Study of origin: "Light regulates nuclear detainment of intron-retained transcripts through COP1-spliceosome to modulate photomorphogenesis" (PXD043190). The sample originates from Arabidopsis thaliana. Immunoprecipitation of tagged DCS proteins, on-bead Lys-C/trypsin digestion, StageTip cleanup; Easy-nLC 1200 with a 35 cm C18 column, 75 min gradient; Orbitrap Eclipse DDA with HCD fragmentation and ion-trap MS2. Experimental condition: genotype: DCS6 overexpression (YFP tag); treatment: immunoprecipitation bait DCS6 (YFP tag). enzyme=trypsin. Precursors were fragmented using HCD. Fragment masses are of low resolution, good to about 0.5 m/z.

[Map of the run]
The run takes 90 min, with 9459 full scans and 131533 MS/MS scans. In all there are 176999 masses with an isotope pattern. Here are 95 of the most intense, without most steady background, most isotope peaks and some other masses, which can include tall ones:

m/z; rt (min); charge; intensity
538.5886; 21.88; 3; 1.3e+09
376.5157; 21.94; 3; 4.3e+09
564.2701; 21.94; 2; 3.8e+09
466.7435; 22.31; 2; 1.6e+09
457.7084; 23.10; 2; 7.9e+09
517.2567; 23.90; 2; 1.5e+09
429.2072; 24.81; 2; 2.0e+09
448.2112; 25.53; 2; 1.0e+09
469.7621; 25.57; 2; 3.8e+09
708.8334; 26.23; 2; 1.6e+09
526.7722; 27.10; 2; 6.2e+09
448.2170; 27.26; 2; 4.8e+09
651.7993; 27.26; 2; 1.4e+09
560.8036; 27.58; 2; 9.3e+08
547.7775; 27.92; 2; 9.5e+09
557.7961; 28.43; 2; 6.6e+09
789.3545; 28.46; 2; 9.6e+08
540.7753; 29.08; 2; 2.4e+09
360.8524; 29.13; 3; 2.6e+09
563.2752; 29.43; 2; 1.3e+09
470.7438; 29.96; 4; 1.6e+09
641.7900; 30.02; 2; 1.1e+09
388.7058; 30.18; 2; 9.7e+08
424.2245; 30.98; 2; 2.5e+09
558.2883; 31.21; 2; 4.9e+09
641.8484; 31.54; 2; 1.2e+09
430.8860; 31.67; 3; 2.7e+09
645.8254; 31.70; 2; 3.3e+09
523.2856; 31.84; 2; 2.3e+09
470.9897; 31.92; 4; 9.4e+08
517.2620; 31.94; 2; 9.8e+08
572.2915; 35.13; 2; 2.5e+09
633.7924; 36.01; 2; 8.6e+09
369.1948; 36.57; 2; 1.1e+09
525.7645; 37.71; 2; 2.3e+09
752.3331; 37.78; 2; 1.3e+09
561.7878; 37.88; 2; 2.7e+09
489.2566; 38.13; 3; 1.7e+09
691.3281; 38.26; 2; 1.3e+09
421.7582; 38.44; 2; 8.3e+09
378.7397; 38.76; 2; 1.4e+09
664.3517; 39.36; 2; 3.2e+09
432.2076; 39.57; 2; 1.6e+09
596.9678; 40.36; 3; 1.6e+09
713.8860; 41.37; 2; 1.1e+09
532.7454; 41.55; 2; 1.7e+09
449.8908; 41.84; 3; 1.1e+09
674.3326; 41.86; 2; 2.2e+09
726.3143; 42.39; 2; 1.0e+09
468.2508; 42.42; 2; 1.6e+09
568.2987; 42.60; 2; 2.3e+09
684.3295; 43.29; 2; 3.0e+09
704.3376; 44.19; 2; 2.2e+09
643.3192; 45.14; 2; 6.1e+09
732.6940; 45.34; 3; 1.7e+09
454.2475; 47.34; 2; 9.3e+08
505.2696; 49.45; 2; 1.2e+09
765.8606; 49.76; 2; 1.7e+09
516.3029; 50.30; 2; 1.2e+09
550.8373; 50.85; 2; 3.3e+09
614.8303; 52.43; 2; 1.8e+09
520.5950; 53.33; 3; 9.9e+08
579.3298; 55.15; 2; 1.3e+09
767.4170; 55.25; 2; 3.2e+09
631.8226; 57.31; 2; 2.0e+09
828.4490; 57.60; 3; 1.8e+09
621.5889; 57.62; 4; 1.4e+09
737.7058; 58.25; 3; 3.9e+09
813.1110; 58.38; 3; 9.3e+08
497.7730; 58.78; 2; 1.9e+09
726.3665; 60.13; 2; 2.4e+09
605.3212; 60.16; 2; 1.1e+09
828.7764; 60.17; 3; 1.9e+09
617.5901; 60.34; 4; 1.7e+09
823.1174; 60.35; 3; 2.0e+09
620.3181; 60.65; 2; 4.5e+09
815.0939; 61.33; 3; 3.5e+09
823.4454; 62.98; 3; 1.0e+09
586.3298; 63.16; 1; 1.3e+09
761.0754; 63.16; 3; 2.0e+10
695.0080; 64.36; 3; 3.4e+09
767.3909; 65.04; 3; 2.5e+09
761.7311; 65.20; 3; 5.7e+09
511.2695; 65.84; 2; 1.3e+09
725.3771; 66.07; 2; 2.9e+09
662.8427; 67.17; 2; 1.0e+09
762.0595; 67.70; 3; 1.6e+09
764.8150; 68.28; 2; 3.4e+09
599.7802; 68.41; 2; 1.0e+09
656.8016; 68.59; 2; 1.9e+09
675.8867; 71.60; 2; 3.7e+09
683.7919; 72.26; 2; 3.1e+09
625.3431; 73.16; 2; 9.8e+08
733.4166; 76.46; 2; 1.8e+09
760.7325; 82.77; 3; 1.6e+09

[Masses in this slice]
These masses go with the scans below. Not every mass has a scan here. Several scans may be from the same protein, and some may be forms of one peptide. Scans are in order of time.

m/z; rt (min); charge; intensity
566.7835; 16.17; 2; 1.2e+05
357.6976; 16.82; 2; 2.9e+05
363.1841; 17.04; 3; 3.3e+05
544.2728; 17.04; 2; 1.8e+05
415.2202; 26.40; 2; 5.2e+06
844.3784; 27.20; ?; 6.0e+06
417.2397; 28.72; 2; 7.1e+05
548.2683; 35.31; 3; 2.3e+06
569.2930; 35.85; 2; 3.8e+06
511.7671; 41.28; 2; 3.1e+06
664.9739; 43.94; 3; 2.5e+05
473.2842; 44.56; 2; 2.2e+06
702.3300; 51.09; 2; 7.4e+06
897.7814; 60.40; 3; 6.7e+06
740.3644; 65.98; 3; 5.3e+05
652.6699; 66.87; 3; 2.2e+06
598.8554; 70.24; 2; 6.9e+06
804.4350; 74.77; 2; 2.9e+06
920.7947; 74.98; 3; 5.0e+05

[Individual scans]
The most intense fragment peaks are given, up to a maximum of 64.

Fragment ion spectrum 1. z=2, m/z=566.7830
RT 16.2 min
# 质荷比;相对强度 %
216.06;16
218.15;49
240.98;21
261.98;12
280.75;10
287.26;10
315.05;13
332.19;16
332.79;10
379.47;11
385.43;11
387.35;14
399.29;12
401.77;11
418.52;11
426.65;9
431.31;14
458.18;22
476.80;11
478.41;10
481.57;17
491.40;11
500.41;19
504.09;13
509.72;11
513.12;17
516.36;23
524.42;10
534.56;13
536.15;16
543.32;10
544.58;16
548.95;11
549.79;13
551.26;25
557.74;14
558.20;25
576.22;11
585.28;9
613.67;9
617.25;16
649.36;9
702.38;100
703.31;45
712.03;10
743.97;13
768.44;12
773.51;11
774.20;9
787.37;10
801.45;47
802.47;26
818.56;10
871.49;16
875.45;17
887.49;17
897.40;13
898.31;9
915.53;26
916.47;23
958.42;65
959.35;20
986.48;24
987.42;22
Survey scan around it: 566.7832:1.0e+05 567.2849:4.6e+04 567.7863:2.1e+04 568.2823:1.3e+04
Proposed peptides:
1. TREEGEVNAK (99%)
Peak annotations:
218.15	y2
280.75	y5(2+)
332.19	y3
387.35	b3
431.31	y4
516.36	b4 or y9(2+)
543.32	y5-NH3
557.74	p-H2O(2+)
617.25	y6
702.38	b6
703.31	b6 M+1
801.45	b7
802.47	b7 M+1
875.45	y8
915.53	b8
986.48	b9

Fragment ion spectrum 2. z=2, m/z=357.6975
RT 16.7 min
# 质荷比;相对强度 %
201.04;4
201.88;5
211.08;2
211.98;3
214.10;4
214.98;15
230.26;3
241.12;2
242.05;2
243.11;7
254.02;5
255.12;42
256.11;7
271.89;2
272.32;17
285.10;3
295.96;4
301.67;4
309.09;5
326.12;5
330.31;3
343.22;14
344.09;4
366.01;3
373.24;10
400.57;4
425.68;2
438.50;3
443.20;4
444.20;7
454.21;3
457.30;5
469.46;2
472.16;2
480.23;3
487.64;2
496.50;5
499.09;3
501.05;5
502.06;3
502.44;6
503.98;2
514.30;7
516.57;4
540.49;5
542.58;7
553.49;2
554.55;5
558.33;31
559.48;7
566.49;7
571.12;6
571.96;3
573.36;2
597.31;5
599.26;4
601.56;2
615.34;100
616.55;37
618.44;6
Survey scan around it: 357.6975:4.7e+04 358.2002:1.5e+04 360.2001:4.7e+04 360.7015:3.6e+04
Proposed peptides:
1. VGGGATPR (99%)
Peak annotations:
214.10	b3
255.12	y2-NH3
272.32	y2
373.24	y3
443.20	b6
558.33	y6
559.48	y6 M+1
615.34	y7

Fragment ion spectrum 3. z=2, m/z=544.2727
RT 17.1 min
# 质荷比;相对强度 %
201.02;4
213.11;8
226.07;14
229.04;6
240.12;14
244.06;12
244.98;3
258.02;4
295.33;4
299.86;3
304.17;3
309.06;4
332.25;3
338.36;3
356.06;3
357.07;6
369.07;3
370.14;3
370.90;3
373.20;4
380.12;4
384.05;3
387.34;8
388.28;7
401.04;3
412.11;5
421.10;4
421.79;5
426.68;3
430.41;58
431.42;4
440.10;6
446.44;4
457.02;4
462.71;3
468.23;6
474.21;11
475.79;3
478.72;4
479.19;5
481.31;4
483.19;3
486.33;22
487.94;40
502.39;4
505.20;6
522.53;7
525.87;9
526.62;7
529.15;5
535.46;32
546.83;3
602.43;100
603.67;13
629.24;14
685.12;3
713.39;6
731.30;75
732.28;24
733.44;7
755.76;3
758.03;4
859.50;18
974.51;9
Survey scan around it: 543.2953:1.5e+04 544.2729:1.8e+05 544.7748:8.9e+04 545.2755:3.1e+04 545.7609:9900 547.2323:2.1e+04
Proposed peptides:
1. IDKEGASPDR (99%)
Peak annotations:
229.04	b2
387.34	y3
430.41	y8(2+)
468.23	b4-H2O
474.21	y4
486.33	b4
487.94	y9(2+)
535.46	p-H2O(2+)
602.43	y6
713.39	y7-H2O
731.30	y7
732.28	y7 M+1
859.50	y8
974.51	y9

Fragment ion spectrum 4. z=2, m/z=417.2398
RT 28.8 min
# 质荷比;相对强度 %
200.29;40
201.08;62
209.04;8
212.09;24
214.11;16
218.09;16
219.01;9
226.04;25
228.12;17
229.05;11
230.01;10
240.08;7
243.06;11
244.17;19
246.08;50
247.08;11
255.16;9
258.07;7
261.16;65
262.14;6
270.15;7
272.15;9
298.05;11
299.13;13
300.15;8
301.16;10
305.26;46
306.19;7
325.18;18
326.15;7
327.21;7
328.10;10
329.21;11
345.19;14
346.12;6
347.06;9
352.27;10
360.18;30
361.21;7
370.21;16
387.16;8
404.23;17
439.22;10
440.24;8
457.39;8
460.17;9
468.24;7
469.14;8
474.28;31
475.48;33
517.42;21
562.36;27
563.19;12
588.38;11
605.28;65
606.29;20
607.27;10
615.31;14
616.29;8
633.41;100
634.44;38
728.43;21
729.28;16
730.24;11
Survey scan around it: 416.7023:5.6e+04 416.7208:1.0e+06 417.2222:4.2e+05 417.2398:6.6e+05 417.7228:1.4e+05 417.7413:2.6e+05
Proposed peptides:
1. SLASAVSAK (99%)
Peak annotations:
200.29	y2-H2O
201.08	b2
218.09	y2
244.17	a3
272.15	b3
305.26	y3
404.23	y4
475.48	y5
562.36	y6
563.19	y6 M+1
633.41	y7
634.44	y7 M+1

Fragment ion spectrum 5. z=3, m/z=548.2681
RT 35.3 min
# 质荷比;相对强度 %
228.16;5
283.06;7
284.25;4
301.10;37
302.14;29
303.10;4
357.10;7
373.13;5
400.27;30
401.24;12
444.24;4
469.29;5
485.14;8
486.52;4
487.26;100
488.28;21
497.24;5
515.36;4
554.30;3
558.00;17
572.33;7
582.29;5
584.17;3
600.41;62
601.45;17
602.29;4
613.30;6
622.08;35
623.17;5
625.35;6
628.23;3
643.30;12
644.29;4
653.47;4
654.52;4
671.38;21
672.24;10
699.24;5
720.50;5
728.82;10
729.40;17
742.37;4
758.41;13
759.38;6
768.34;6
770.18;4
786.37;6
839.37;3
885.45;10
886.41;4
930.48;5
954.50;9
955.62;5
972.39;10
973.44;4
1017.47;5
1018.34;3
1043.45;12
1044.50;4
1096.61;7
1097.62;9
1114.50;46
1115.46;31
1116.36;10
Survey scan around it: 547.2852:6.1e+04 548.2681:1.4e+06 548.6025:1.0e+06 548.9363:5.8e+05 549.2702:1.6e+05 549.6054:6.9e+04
Proposed peptides: no reliable match

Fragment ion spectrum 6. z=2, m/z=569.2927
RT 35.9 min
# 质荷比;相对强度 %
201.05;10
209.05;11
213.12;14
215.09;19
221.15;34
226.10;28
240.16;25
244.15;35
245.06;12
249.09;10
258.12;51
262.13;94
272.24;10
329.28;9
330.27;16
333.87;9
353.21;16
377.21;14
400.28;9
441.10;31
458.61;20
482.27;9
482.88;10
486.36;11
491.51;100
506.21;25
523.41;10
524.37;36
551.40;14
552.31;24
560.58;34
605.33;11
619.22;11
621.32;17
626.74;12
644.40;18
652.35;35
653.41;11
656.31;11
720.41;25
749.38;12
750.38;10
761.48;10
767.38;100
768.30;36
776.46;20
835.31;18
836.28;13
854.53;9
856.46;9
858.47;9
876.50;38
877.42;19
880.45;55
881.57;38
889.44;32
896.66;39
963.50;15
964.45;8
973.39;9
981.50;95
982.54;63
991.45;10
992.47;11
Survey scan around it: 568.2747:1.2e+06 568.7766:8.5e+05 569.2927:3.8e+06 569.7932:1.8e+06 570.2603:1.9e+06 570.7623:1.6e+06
Proposed peptides:
1. GVTLDKFDDK (99%)
Peak annotations:
240.16	b3-H2O
258.12	b3
262.13	y2
353.21	b4-H2O
377.21	y3
486.36	b5
491.51	y8(2+)
506.21	y4-H2O
524.37	y4
560.58	p-H2O(2+)
652.35	y5
653.41	y5 M+1
749.38	y6-H2O
761.48	b7
767.38	y6
768.30	y6 M+1
858.47	b8-H2O
876.50	b8
877.42	b8 M+1
880.45	y7
881.57	y7 M+1
963.50	y8-H2O or a9
973.39	b9-H2O
981.50	y8
982.54	y8 M+1
991.45	b9

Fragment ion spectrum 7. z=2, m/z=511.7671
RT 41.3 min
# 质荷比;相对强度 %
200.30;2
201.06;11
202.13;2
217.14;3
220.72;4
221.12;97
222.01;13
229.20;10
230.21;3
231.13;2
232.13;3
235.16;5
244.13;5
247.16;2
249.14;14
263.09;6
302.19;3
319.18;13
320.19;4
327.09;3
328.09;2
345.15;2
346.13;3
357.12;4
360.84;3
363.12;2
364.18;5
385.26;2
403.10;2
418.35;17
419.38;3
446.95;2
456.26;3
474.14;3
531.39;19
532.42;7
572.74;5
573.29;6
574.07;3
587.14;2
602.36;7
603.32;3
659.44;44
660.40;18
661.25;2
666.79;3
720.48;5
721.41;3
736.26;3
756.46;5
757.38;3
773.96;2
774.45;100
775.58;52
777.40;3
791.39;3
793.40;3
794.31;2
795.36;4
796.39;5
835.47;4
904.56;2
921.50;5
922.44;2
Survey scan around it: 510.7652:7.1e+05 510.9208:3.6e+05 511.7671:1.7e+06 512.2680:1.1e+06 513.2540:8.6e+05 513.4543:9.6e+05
Proposed peptides:
1. TFDGALVSGR (99%)
Peak annotations:
221.12	a2
232.13	y2
249.14	b2
319.18	y3
346.13	b3-H2O
364.18	b3
403.10	b4-H2O
418.35	y4
419.38	y4 M+1
474.14	b5-H2O
531.39	y5
532.42	y5 M+1
602.36	y6
603.32	y6 M+1
659.44	y7
660.40	y7 M+1
756.46	y8-H2O
774.45	y8
775.58	y8 M+1
791.39	b8
904.56	y9-NH3
921.50	y9
922.44	y9 M+1

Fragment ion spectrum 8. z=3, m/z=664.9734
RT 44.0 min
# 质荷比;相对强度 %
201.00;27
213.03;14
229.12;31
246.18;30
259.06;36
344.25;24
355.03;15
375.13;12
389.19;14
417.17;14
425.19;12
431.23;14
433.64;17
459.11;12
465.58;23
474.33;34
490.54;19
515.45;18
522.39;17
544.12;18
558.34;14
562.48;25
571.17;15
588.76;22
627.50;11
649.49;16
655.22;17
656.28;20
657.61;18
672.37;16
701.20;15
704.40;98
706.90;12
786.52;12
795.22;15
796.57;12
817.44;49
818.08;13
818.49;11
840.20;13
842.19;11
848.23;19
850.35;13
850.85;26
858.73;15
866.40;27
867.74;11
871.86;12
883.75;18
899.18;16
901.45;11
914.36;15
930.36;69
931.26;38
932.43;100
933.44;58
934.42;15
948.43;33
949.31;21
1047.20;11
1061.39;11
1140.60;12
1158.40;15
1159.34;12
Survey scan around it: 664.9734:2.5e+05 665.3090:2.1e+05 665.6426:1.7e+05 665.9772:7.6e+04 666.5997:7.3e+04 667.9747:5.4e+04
Proposed peptides:
1. EM[+15.9949]QGKENDIDLDDVEVK (99%)
Peak annotations:
246.18	y2
259.06	b2-H2O
375.13	y3
417.17	b7(2+)
474.33	y4
522.39	b9-H2O(2+)
588.76	b10(2+)
704.40	y6
795.22	y14(2+)
817.44	y7
930.36	b8-H2O
931.26	b8-H2O M+1
932.43	y16(2+) or y8
948.43	b8
949.31	b8 M+1
1061.39	b9

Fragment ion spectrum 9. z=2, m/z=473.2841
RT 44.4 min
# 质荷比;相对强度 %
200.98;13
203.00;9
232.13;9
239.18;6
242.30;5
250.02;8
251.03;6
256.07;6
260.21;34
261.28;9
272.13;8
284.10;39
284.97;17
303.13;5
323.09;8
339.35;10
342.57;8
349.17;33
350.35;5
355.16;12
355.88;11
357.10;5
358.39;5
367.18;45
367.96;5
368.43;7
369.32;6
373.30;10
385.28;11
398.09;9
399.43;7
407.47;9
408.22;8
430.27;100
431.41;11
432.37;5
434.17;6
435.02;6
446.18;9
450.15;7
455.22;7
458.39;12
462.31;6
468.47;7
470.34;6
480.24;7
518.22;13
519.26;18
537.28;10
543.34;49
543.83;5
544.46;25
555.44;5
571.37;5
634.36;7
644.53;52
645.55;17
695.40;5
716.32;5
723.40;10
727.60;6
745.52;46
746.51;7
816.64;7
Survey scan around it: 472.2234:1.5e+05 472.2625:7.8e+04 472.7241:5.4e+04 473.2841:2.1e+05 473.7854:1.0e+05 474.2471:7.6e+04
Proposed peptides:
1. EATTIGLIK (99%)
Peak annotations:
200.98	b2
242.30	y2-H2O
260.21	y2
284.10	b3-H2O
373.30	y3
385.28	b4-H2O
430.27	y4
431.41	y4 M+1
543.34	y5
644.53	y6
645.55	y6 M+1
745.52	y7
746.51	y7 M+1
816.64	y8

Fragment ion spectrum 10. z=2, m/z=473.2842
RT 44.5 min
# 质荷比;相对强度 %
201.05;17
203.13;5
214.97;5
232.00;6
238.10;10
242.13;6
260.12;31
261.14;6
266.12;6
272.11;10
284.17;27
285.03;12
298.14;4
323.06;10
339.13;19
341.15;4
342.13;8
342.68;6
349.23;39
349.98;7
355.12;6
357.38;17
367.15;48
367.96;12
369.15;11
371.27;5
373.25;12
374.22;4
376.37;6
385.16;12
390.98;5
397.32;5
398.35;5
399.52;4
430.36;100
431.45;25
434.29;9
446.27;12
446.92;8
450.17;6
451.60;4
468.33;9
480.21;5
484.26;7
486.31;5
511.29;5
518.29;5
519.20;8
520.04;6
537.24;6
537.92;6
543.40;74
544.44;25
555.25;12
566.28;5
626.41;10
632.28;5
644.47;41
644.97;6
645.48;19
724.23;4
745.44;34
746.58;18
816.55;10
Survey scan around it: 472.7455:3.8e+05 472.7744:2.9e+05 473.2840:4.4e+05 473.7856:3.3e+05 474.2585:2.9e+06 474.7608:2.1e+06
Same precursor as scan 9 and at about the same time. Recurring here: that scan's b2, y2, y3, y4, y5, y6, y7 and y8.
Proposed peptides:
1. EATTIGLIK (99%)
Peak annotations:
201.05	b2
260.12	y2
272.11	y5(2+)
284.17	b3-H2O
373.25	y3
374.22	y3 M+1
385.16	b4-H2O
430.36	y4
431.45	y4 M+1
543.40	y5
544.44	y5 M+1
555.25	b6-H2O
626.41	y6-H2O
644.47	y6
745.44	y7
746.58	y7 M+1
816.55	y8

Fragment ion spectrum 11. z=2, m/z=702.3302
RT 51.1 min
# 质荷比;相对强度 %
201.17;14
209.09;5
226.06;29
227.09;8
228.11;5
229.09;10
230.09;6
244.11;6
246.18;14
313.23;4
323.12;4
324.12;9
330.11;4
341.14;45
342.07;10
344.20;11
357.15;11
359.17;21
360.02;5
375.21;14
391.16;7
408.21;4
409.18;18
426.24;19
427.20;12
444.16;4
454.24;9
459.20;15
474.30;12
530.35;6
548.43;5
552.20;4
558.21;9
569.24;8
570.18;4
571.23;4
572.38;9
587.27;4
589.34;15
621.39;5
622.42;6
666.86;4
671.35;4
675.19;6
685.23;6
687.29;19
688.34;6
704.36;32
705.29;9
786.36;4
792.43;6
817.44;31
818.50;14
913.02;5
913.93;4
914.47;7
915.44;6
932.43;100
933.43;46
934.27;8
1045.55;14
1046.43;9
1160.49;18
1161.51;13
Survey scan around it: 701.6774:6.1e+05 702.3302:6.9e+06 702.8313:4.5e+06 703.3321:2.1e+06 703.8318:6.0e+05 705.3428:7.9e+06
Relative to scan 8, this peptide measures about 589.25 Da lighter. The peaks in common include scan 8's y2, y3, y4, y6 and y7. Moved by the same mass: scan 8's b8 to 359.17 (b3 here).
Proposed peptides:
1. ENDIDLDDVEVK (99%)
Peak annotations:
226.06	b2-H2O
244.11	b2
246.18	y2
341.14	b3-H2O
357.15	y3-H2O
359.17	b3
360.02	b3 M+1
375.21	y3
409.18	y7(2+)
444.16	a4
454.24	b4-H2O
474.30	y4
569.24	b5-H2O
587.27	b5
589.34	y5
687.29	y6-NH3
688.34	y6-NH3 M+1
704.36	y6
705.29	y6 M+1
817.44	y7
818.50	y7 M+1
914.47	y8-H2O
932.43	y8
933.43	y8 M+1
1045.55	y9
1046.43	y9 M+1
1160.49	y10
1161.51	y10 M+1

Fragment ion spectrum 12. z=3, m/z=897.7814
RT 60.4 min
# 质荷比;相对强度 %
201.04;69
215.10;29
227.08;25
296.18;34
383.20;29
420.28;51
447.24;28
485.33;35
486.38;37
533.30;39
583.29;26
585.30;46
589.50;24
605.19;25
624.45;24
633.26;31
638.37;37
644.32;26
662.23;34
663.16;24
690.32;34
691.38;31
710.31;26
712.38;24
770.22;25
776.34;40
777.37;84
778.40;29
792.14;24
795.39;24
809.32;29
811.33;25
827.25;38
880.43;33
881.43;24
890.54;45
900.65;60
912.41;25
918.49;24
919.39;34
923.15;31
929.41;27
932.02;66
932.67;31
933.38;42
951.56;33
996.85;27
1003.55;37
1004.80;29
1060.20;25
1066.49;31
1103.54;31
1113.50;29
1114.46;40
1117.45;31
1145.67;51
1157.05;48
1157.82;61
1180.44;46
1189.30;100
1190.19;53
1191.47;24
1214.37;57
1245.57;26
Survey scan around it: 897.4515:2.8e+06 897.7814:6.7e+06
Proposed peptides:
1. VTLSGNQQPIRTDITDAAM[+15.9949]ELGSEK isolated at M+1 (99%)
Peak annotations:
201.04	b2
383.20	b4-H2O
420.28	y4
533.30	y5
589.50	y16(3+)
644.32	y6-H2O
662.23	y6
809.32	y7
811.33	b8-NH3
827.25	y15(2+)
880.43	y8
881.43	y8 M+1
932.02	y17(2+)
951.56	y9
1060.20	y19(2+)
1066.49	y10
1117.45	y20(2+)
1145.67	y21(2+)
1189.30	y22(2+)
1245.57	y23(2+)

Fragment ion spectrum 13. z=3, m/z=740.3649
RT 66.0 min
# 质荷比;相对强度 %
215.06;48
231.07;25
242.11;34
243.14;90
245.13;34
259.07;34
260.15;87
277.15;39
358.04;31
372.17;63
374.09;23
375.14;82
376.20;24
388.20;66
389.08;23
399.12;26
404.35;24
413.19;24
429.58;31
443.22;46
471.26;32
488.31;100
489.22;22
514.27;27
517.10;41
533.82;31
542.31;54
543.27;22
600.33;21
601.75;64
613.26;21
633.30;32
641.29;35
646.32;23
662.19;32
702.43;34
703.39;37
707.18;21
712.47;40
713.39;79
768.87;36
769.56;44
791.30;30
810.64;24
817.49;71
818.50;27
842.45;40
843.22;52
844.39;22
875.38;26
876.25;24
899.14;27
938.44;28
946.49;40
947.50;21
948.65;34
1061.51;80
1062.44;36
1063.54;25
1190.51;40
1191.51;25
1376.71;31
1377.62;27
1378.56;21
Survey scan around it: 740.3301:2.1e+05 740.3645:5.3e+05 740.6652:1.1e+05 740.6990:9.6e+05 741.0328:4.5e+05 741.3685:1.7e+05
Proposed peptides:
1. LEEVAVTTGEEDEDTILDLK (99%)
Peak annotations:
215.06	a2
243.14	b2
260.15	y2
372.17	b3
375.14	y3
376.20	y3 M+1
471.26	b4
488.31	y4
489.22	y4 M+1
514.27	a5
542.31	b5
543.27	b5 M+1
613.26	a6
641.29	b6
702.43	y6
817.49	y7
818.50	y7 M+1
875.38	y16(2+)
946.49	y8
947.50	y8 M+1
1061.51	y9
1062.44	y9 M+1
1190.51	y10
1191.51	y10 M+1
1376.71	y12
1377.62	y12 M+1

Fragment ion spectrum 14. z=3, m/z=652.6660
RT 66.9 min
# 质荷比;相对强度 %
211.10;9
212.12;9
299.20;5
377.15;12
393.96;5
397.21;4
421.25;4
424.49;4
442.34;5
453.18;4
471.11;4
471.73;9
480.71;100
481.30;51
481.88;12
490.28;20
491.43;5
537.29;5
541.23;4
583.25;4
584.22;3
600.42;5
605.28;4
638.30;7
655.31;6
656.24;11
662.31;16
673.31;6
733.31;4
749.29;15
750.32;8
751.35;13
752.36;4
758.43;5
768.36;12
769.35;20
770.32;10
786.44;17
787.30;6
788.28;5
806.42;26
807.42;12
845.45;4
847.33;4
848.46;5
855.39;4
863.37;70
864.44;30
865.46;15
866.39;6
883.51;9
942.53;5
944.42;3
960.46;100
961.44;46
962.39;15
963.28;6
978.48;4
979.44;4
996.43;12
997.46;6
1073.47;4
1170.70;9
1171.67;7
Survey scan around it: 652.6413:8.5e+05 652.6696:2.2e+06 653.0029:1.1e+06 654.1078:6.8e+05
Proposed peptides:
1. GEGTTLNLPLPGGSGDIAMR (99%)
Peak annotations:
377.15	y3
471.73	y10-H2O(2+)
480.71	y10(2+)
490.28	y4
491.43	y4 M+1
537.29	y11(2+)
541.23	b6-H2O
605.28	y5
655.31	b7-H2O
656.24	b7-NH3
662.31	y6
673.31	b7
749.29	y7
750.32	y7 M+1
758.43	a8
768.36	b8-H2O
769.35	b8-NH3
770.32	b8-NH3 M+1
786.44	b8
787.30	b8 M+1
806.42	y8
807.42	y8 M+1
845.45	y9-H2O
863.37	y9
864.44	y9 M+1
883.51	b9
960.46	y10
961.44	y10 M+1
978.48	b10-H2O
996.43	b10
997.46	b10 M+1
1073.47	y11
1170.70	y12
1171.67	y12 M+1

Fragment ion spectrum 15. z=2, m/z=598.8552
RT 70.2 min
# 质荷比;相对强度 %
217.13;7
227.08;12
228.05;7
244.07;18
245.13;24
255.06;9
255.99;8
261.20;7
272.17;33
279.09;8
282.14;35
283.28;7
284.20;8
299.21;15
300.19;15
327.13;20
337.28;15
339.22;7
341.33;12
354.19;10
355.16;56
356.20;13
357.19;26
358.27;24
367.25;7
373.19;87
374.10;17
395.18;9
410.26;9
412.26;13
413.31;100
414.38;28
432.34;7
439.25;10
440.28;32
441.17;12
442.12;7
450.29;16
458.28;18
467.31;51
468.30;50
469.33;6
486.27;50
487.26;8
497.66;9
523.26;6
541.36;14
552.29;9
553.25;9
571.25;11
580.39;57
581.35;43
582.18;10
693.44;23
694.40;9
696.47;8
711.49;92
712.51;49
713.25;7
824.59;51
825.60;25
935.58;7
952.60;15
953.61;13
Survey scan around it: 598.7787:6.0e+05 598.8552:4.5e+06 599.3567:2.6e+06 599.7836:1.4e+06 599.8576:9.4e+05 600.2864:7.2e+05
Proposed peptides:
1. EGWIIGKPAIL (99%)
Peak annotations:
245.13	y2
355.16	b3-H2O
356.20	b3-H2O M+1
373.19	b3
374.10	b3 M+1
413.31	y4
414.38	y4 M+1
458.28	a4
486.27	b4
487.26	b4 M+1
541.36	y5
711.49	y7
712.51	y7 M+1
824.59	y8
825.60	y8 M+1
935.58	b9-NH3
952.60	b9

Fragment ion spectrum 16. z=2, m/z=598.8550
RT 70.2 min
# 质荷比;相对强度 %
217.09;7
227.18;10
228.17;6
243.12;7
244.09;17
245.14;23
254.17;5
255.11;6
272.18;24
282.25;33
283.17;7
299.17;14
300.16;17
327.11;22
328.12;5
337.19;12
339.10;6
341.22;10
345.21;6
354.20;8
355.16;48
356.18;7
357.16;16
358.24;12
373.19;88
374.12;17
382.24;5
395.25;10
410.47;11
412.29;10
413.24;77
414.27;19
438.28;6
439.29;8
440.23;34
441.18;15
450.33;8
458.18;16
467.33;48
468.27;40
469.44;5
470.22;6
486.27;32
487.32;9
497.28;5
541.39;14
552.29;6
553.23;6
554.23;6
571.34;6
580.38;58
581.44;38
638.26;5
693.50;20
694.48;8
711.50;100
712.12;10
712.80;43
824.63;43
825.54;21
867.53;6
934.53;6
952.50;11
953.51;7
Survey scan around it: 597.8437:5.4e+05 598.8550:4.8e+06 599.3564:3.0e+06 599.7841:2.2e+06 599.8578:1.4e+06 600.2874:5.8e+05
Same precursor as scan 15 and at about the same time. The peaks in common include that scan's b3, b4, b9, y2, y4, y5, y7 and y8.
Proposed peptides:
1. EGWIIGKPAIL (99%)
Peak annotations:
227.18	y2-H2O
245.14	y2
345.21	a3
355.16	b3-H2O
356.18	b3-H2O M+1
373.19	b3
374.12	b3 M+1
395.25	y4-H2O
413.24	y4
414.27	y4 M+1
458.18	a4
486.27	b4
487.32	b4 M+1
541.39	y5
571.34	a5
638.26	b6-H2O
693.50	y7-H2O
711.50	y7
824.63	y8
825.54	y8 M+1
934.53	b9-H2O
952.50	b9
953.51	b9 M+1

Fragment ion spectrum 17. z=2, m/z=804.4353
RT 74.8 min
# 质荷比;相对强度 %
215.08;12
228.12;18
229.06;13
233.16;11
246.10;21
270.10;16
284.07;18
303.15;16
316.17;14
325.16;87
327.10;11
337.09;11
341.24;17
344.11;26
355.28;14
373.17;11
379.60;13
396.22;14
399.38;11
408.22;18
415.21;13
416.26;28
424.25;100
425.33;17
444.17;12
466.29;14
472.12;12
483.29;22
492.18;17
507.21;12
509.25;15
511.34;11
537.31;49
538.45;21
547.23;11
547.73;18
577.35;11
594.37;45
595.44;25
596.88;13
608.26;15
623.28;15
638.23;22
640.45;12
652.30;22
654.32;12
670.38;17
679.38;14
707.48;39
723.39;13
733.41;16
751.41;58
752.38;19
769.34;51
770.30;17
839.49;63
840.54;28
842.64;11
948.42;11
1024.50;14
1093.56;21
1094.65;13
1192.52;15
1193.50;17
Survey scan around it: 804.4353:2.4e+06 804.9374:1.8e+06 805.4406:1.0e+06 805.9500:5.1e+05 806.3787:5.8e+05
Proposed peptides:
1. VDEAGPSIPVQVIGLN (99%)
Peak annotations:
215.08	b2
228.12	y2-H2O
246.10	y2
303.15	y3
316.17	a3
344.11	b3
415.21	b4
416.26	y4
444.17	a5
472.12	b5
638.23	b7-H2O
751.41	b8-H2O
752.38	b8-H2O M+1
769.34	b8
770.30	b8 M+1
839.49	y8
840.54	y8 M+1
1093.56	b11
1094.65	b11 M+1
1192.52	b12

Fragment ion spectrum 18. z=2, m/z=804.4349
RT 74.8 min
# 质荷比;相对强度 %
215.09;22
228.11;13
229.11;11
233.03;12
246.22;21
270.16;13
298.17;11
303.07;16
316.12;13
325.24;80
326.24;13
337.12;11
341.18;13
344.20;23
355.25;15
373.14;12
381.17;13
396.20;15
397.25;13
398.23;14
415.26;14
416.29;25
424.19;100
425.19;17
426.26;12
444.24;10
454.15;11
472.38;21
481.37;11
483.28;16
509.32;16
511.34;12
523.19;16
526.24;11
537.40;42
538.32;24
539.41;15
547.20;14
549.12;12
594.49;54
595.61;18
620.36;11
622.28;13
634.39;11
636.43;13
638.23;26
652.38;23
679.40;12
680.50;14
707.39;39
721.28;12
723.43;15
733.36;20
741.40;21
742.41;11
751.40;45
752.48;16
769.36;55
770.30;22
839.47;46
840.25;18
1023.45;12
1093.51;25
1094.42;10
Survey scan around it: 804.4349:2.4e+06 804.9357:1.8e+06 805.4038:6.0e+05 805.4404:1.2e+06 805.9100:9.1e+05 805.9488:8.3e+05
Same precursor as scan 17 and at about the same time. Shared peaks include that scan's b3, b4, b8, b11, y2, y3, y4 and y8.
Proposed peptides:
1. VDEAGPSIPVQVIGLN (99%)
Peak annotations:
215.09	b2
228.11	y2-H2O
246.22	y2
303.07	y3
316.12	a3
344.20	b3
398.23	y4-H2O
415.26	b4
416.29	y4
444.24	a5
454.15	b5-H2O
638.23	b7-H2O
741.40	a8
742.41	y7
751.40	b8-H2O
752.48	b8-H2O M+1
769.36	b8
770.30	b8 M+1
839.47	y8
1093.51	b11
1094.42	b11 M+1

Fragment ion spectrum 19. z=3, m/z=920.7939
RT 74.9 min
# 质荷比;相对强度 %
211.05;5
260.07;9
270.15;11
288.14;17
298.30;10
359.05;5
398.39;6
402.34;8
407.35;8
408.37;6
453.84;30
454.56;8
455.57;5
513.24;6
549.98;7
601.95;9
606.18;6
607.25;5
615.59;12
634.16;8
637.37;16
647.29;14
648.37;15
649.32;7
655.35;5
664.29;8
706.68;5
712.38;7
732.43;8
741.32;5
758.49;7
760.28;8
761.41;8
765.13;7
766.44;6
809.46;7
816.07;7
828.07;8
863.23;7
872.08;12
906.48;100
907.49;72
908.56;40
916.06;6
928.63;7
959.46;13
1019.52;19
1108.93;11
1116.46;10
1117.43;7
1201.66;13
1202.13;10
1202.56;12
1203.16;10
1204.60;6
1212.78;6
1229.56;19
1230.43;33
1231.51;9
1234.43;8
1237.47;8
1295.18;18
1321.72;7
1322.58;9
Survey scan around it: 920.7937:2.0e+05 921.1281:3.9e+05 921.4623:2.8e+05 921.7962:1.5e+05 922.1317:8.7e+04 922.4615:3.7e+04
Proposed peptides:
1. TADAGENWDRIPLSSQLPGDMVFIK (99%)
Peak annotations:
260.07	y2 or a3
270.15	b3-H2O
288.14	b3
359.05	b4
407.35	y3
453.84	y8(2+)
615.59	b11(2+)
637.37	y5
766.44	y14(2+)
809.46	y7
906.48	y8
907.49	y8 M+1
1019.52	y9
1108.93	y19(2+)
1116.46	b10
1117.43	b10 M+1
1201.66	y21(2+)
1229.56	b11
1321.72	y12

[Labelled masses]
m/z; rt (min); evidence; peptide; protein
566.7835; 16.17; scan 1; TREEGEVNAK; At1g17220
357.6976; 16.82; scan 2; VGGGATPR; FKBP17-2
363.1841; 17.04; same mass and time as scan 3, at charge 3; IDKEGASPDR; At1g17220
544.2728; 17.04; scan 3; IDKEGASPDR; At1g17220
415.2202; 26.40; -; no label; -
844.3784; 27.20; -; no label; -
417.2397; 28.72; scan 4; SLASAVSAK; At1g17220
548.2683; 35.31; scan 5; no label; -
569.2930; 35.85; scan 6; GVTLDKFDDK; RPL6B (or a close relative)
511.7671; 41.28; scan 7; TFDGALVSGR; FAD/NAD(P)-binding oxidoreductase family protein (Q9SF45)
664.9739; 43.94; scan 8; EM[+15.9949]QGKENDIDLDDVEVK; VHA-a3
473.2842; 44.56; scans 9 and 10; EATTIGLIK; VHA-a3 (or a close relative)
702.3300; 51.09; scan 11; ENDIDLDDVEVK; VHA-a3 (or a close relative)
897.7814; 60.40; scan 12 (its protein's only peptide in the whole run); VTLSGNQQPIRTDITDAAM[+15.9949]ELGSEK isolated at M+1; At4g30620 (rests on one peptide)
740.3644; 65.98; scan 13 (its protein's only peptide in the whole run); LEEVAVTTGEEDEDTILDLK; RANBP1B (rests on one peptide)
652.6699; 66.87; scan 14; GEGTTLNLPLPGGSGDIAMR; HDA14
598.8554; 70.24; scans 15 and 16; EGWIIGKPAIL; HCF136
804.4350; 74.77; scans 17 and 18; VDEAGPSIPVQVIGLN; At1g17220
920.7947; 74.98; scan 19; TADAGENWDRIPLSSQLPGDMVFIK; HCF136

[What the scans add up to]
- Scans 1, 3, 4, 17 and 18: 4 peptides of Translation initiation factor IF-2, chloroplastic (At1g17220, Q9SHI1). These scans cover residues 240-249, 614-623, 731-746 and 793-801 of its 1026 residues.
- Scans 8, 9, 10 and 11: 3 peptides of V-type proton ATPase subunit a3 (VHA-a3, Q8W4S4). These scans cover residues 93-109 and 511-519 of its 821 residues. 2 of the peptides could also come from a close relative.
- Scans 15, 16 and 19: 2 peptides of Photosystem II stability/assembly factor HCF136, chloroplastic (HCF136, O82660). These scans cover residues 156-166 and 169-193 of its 403 residues.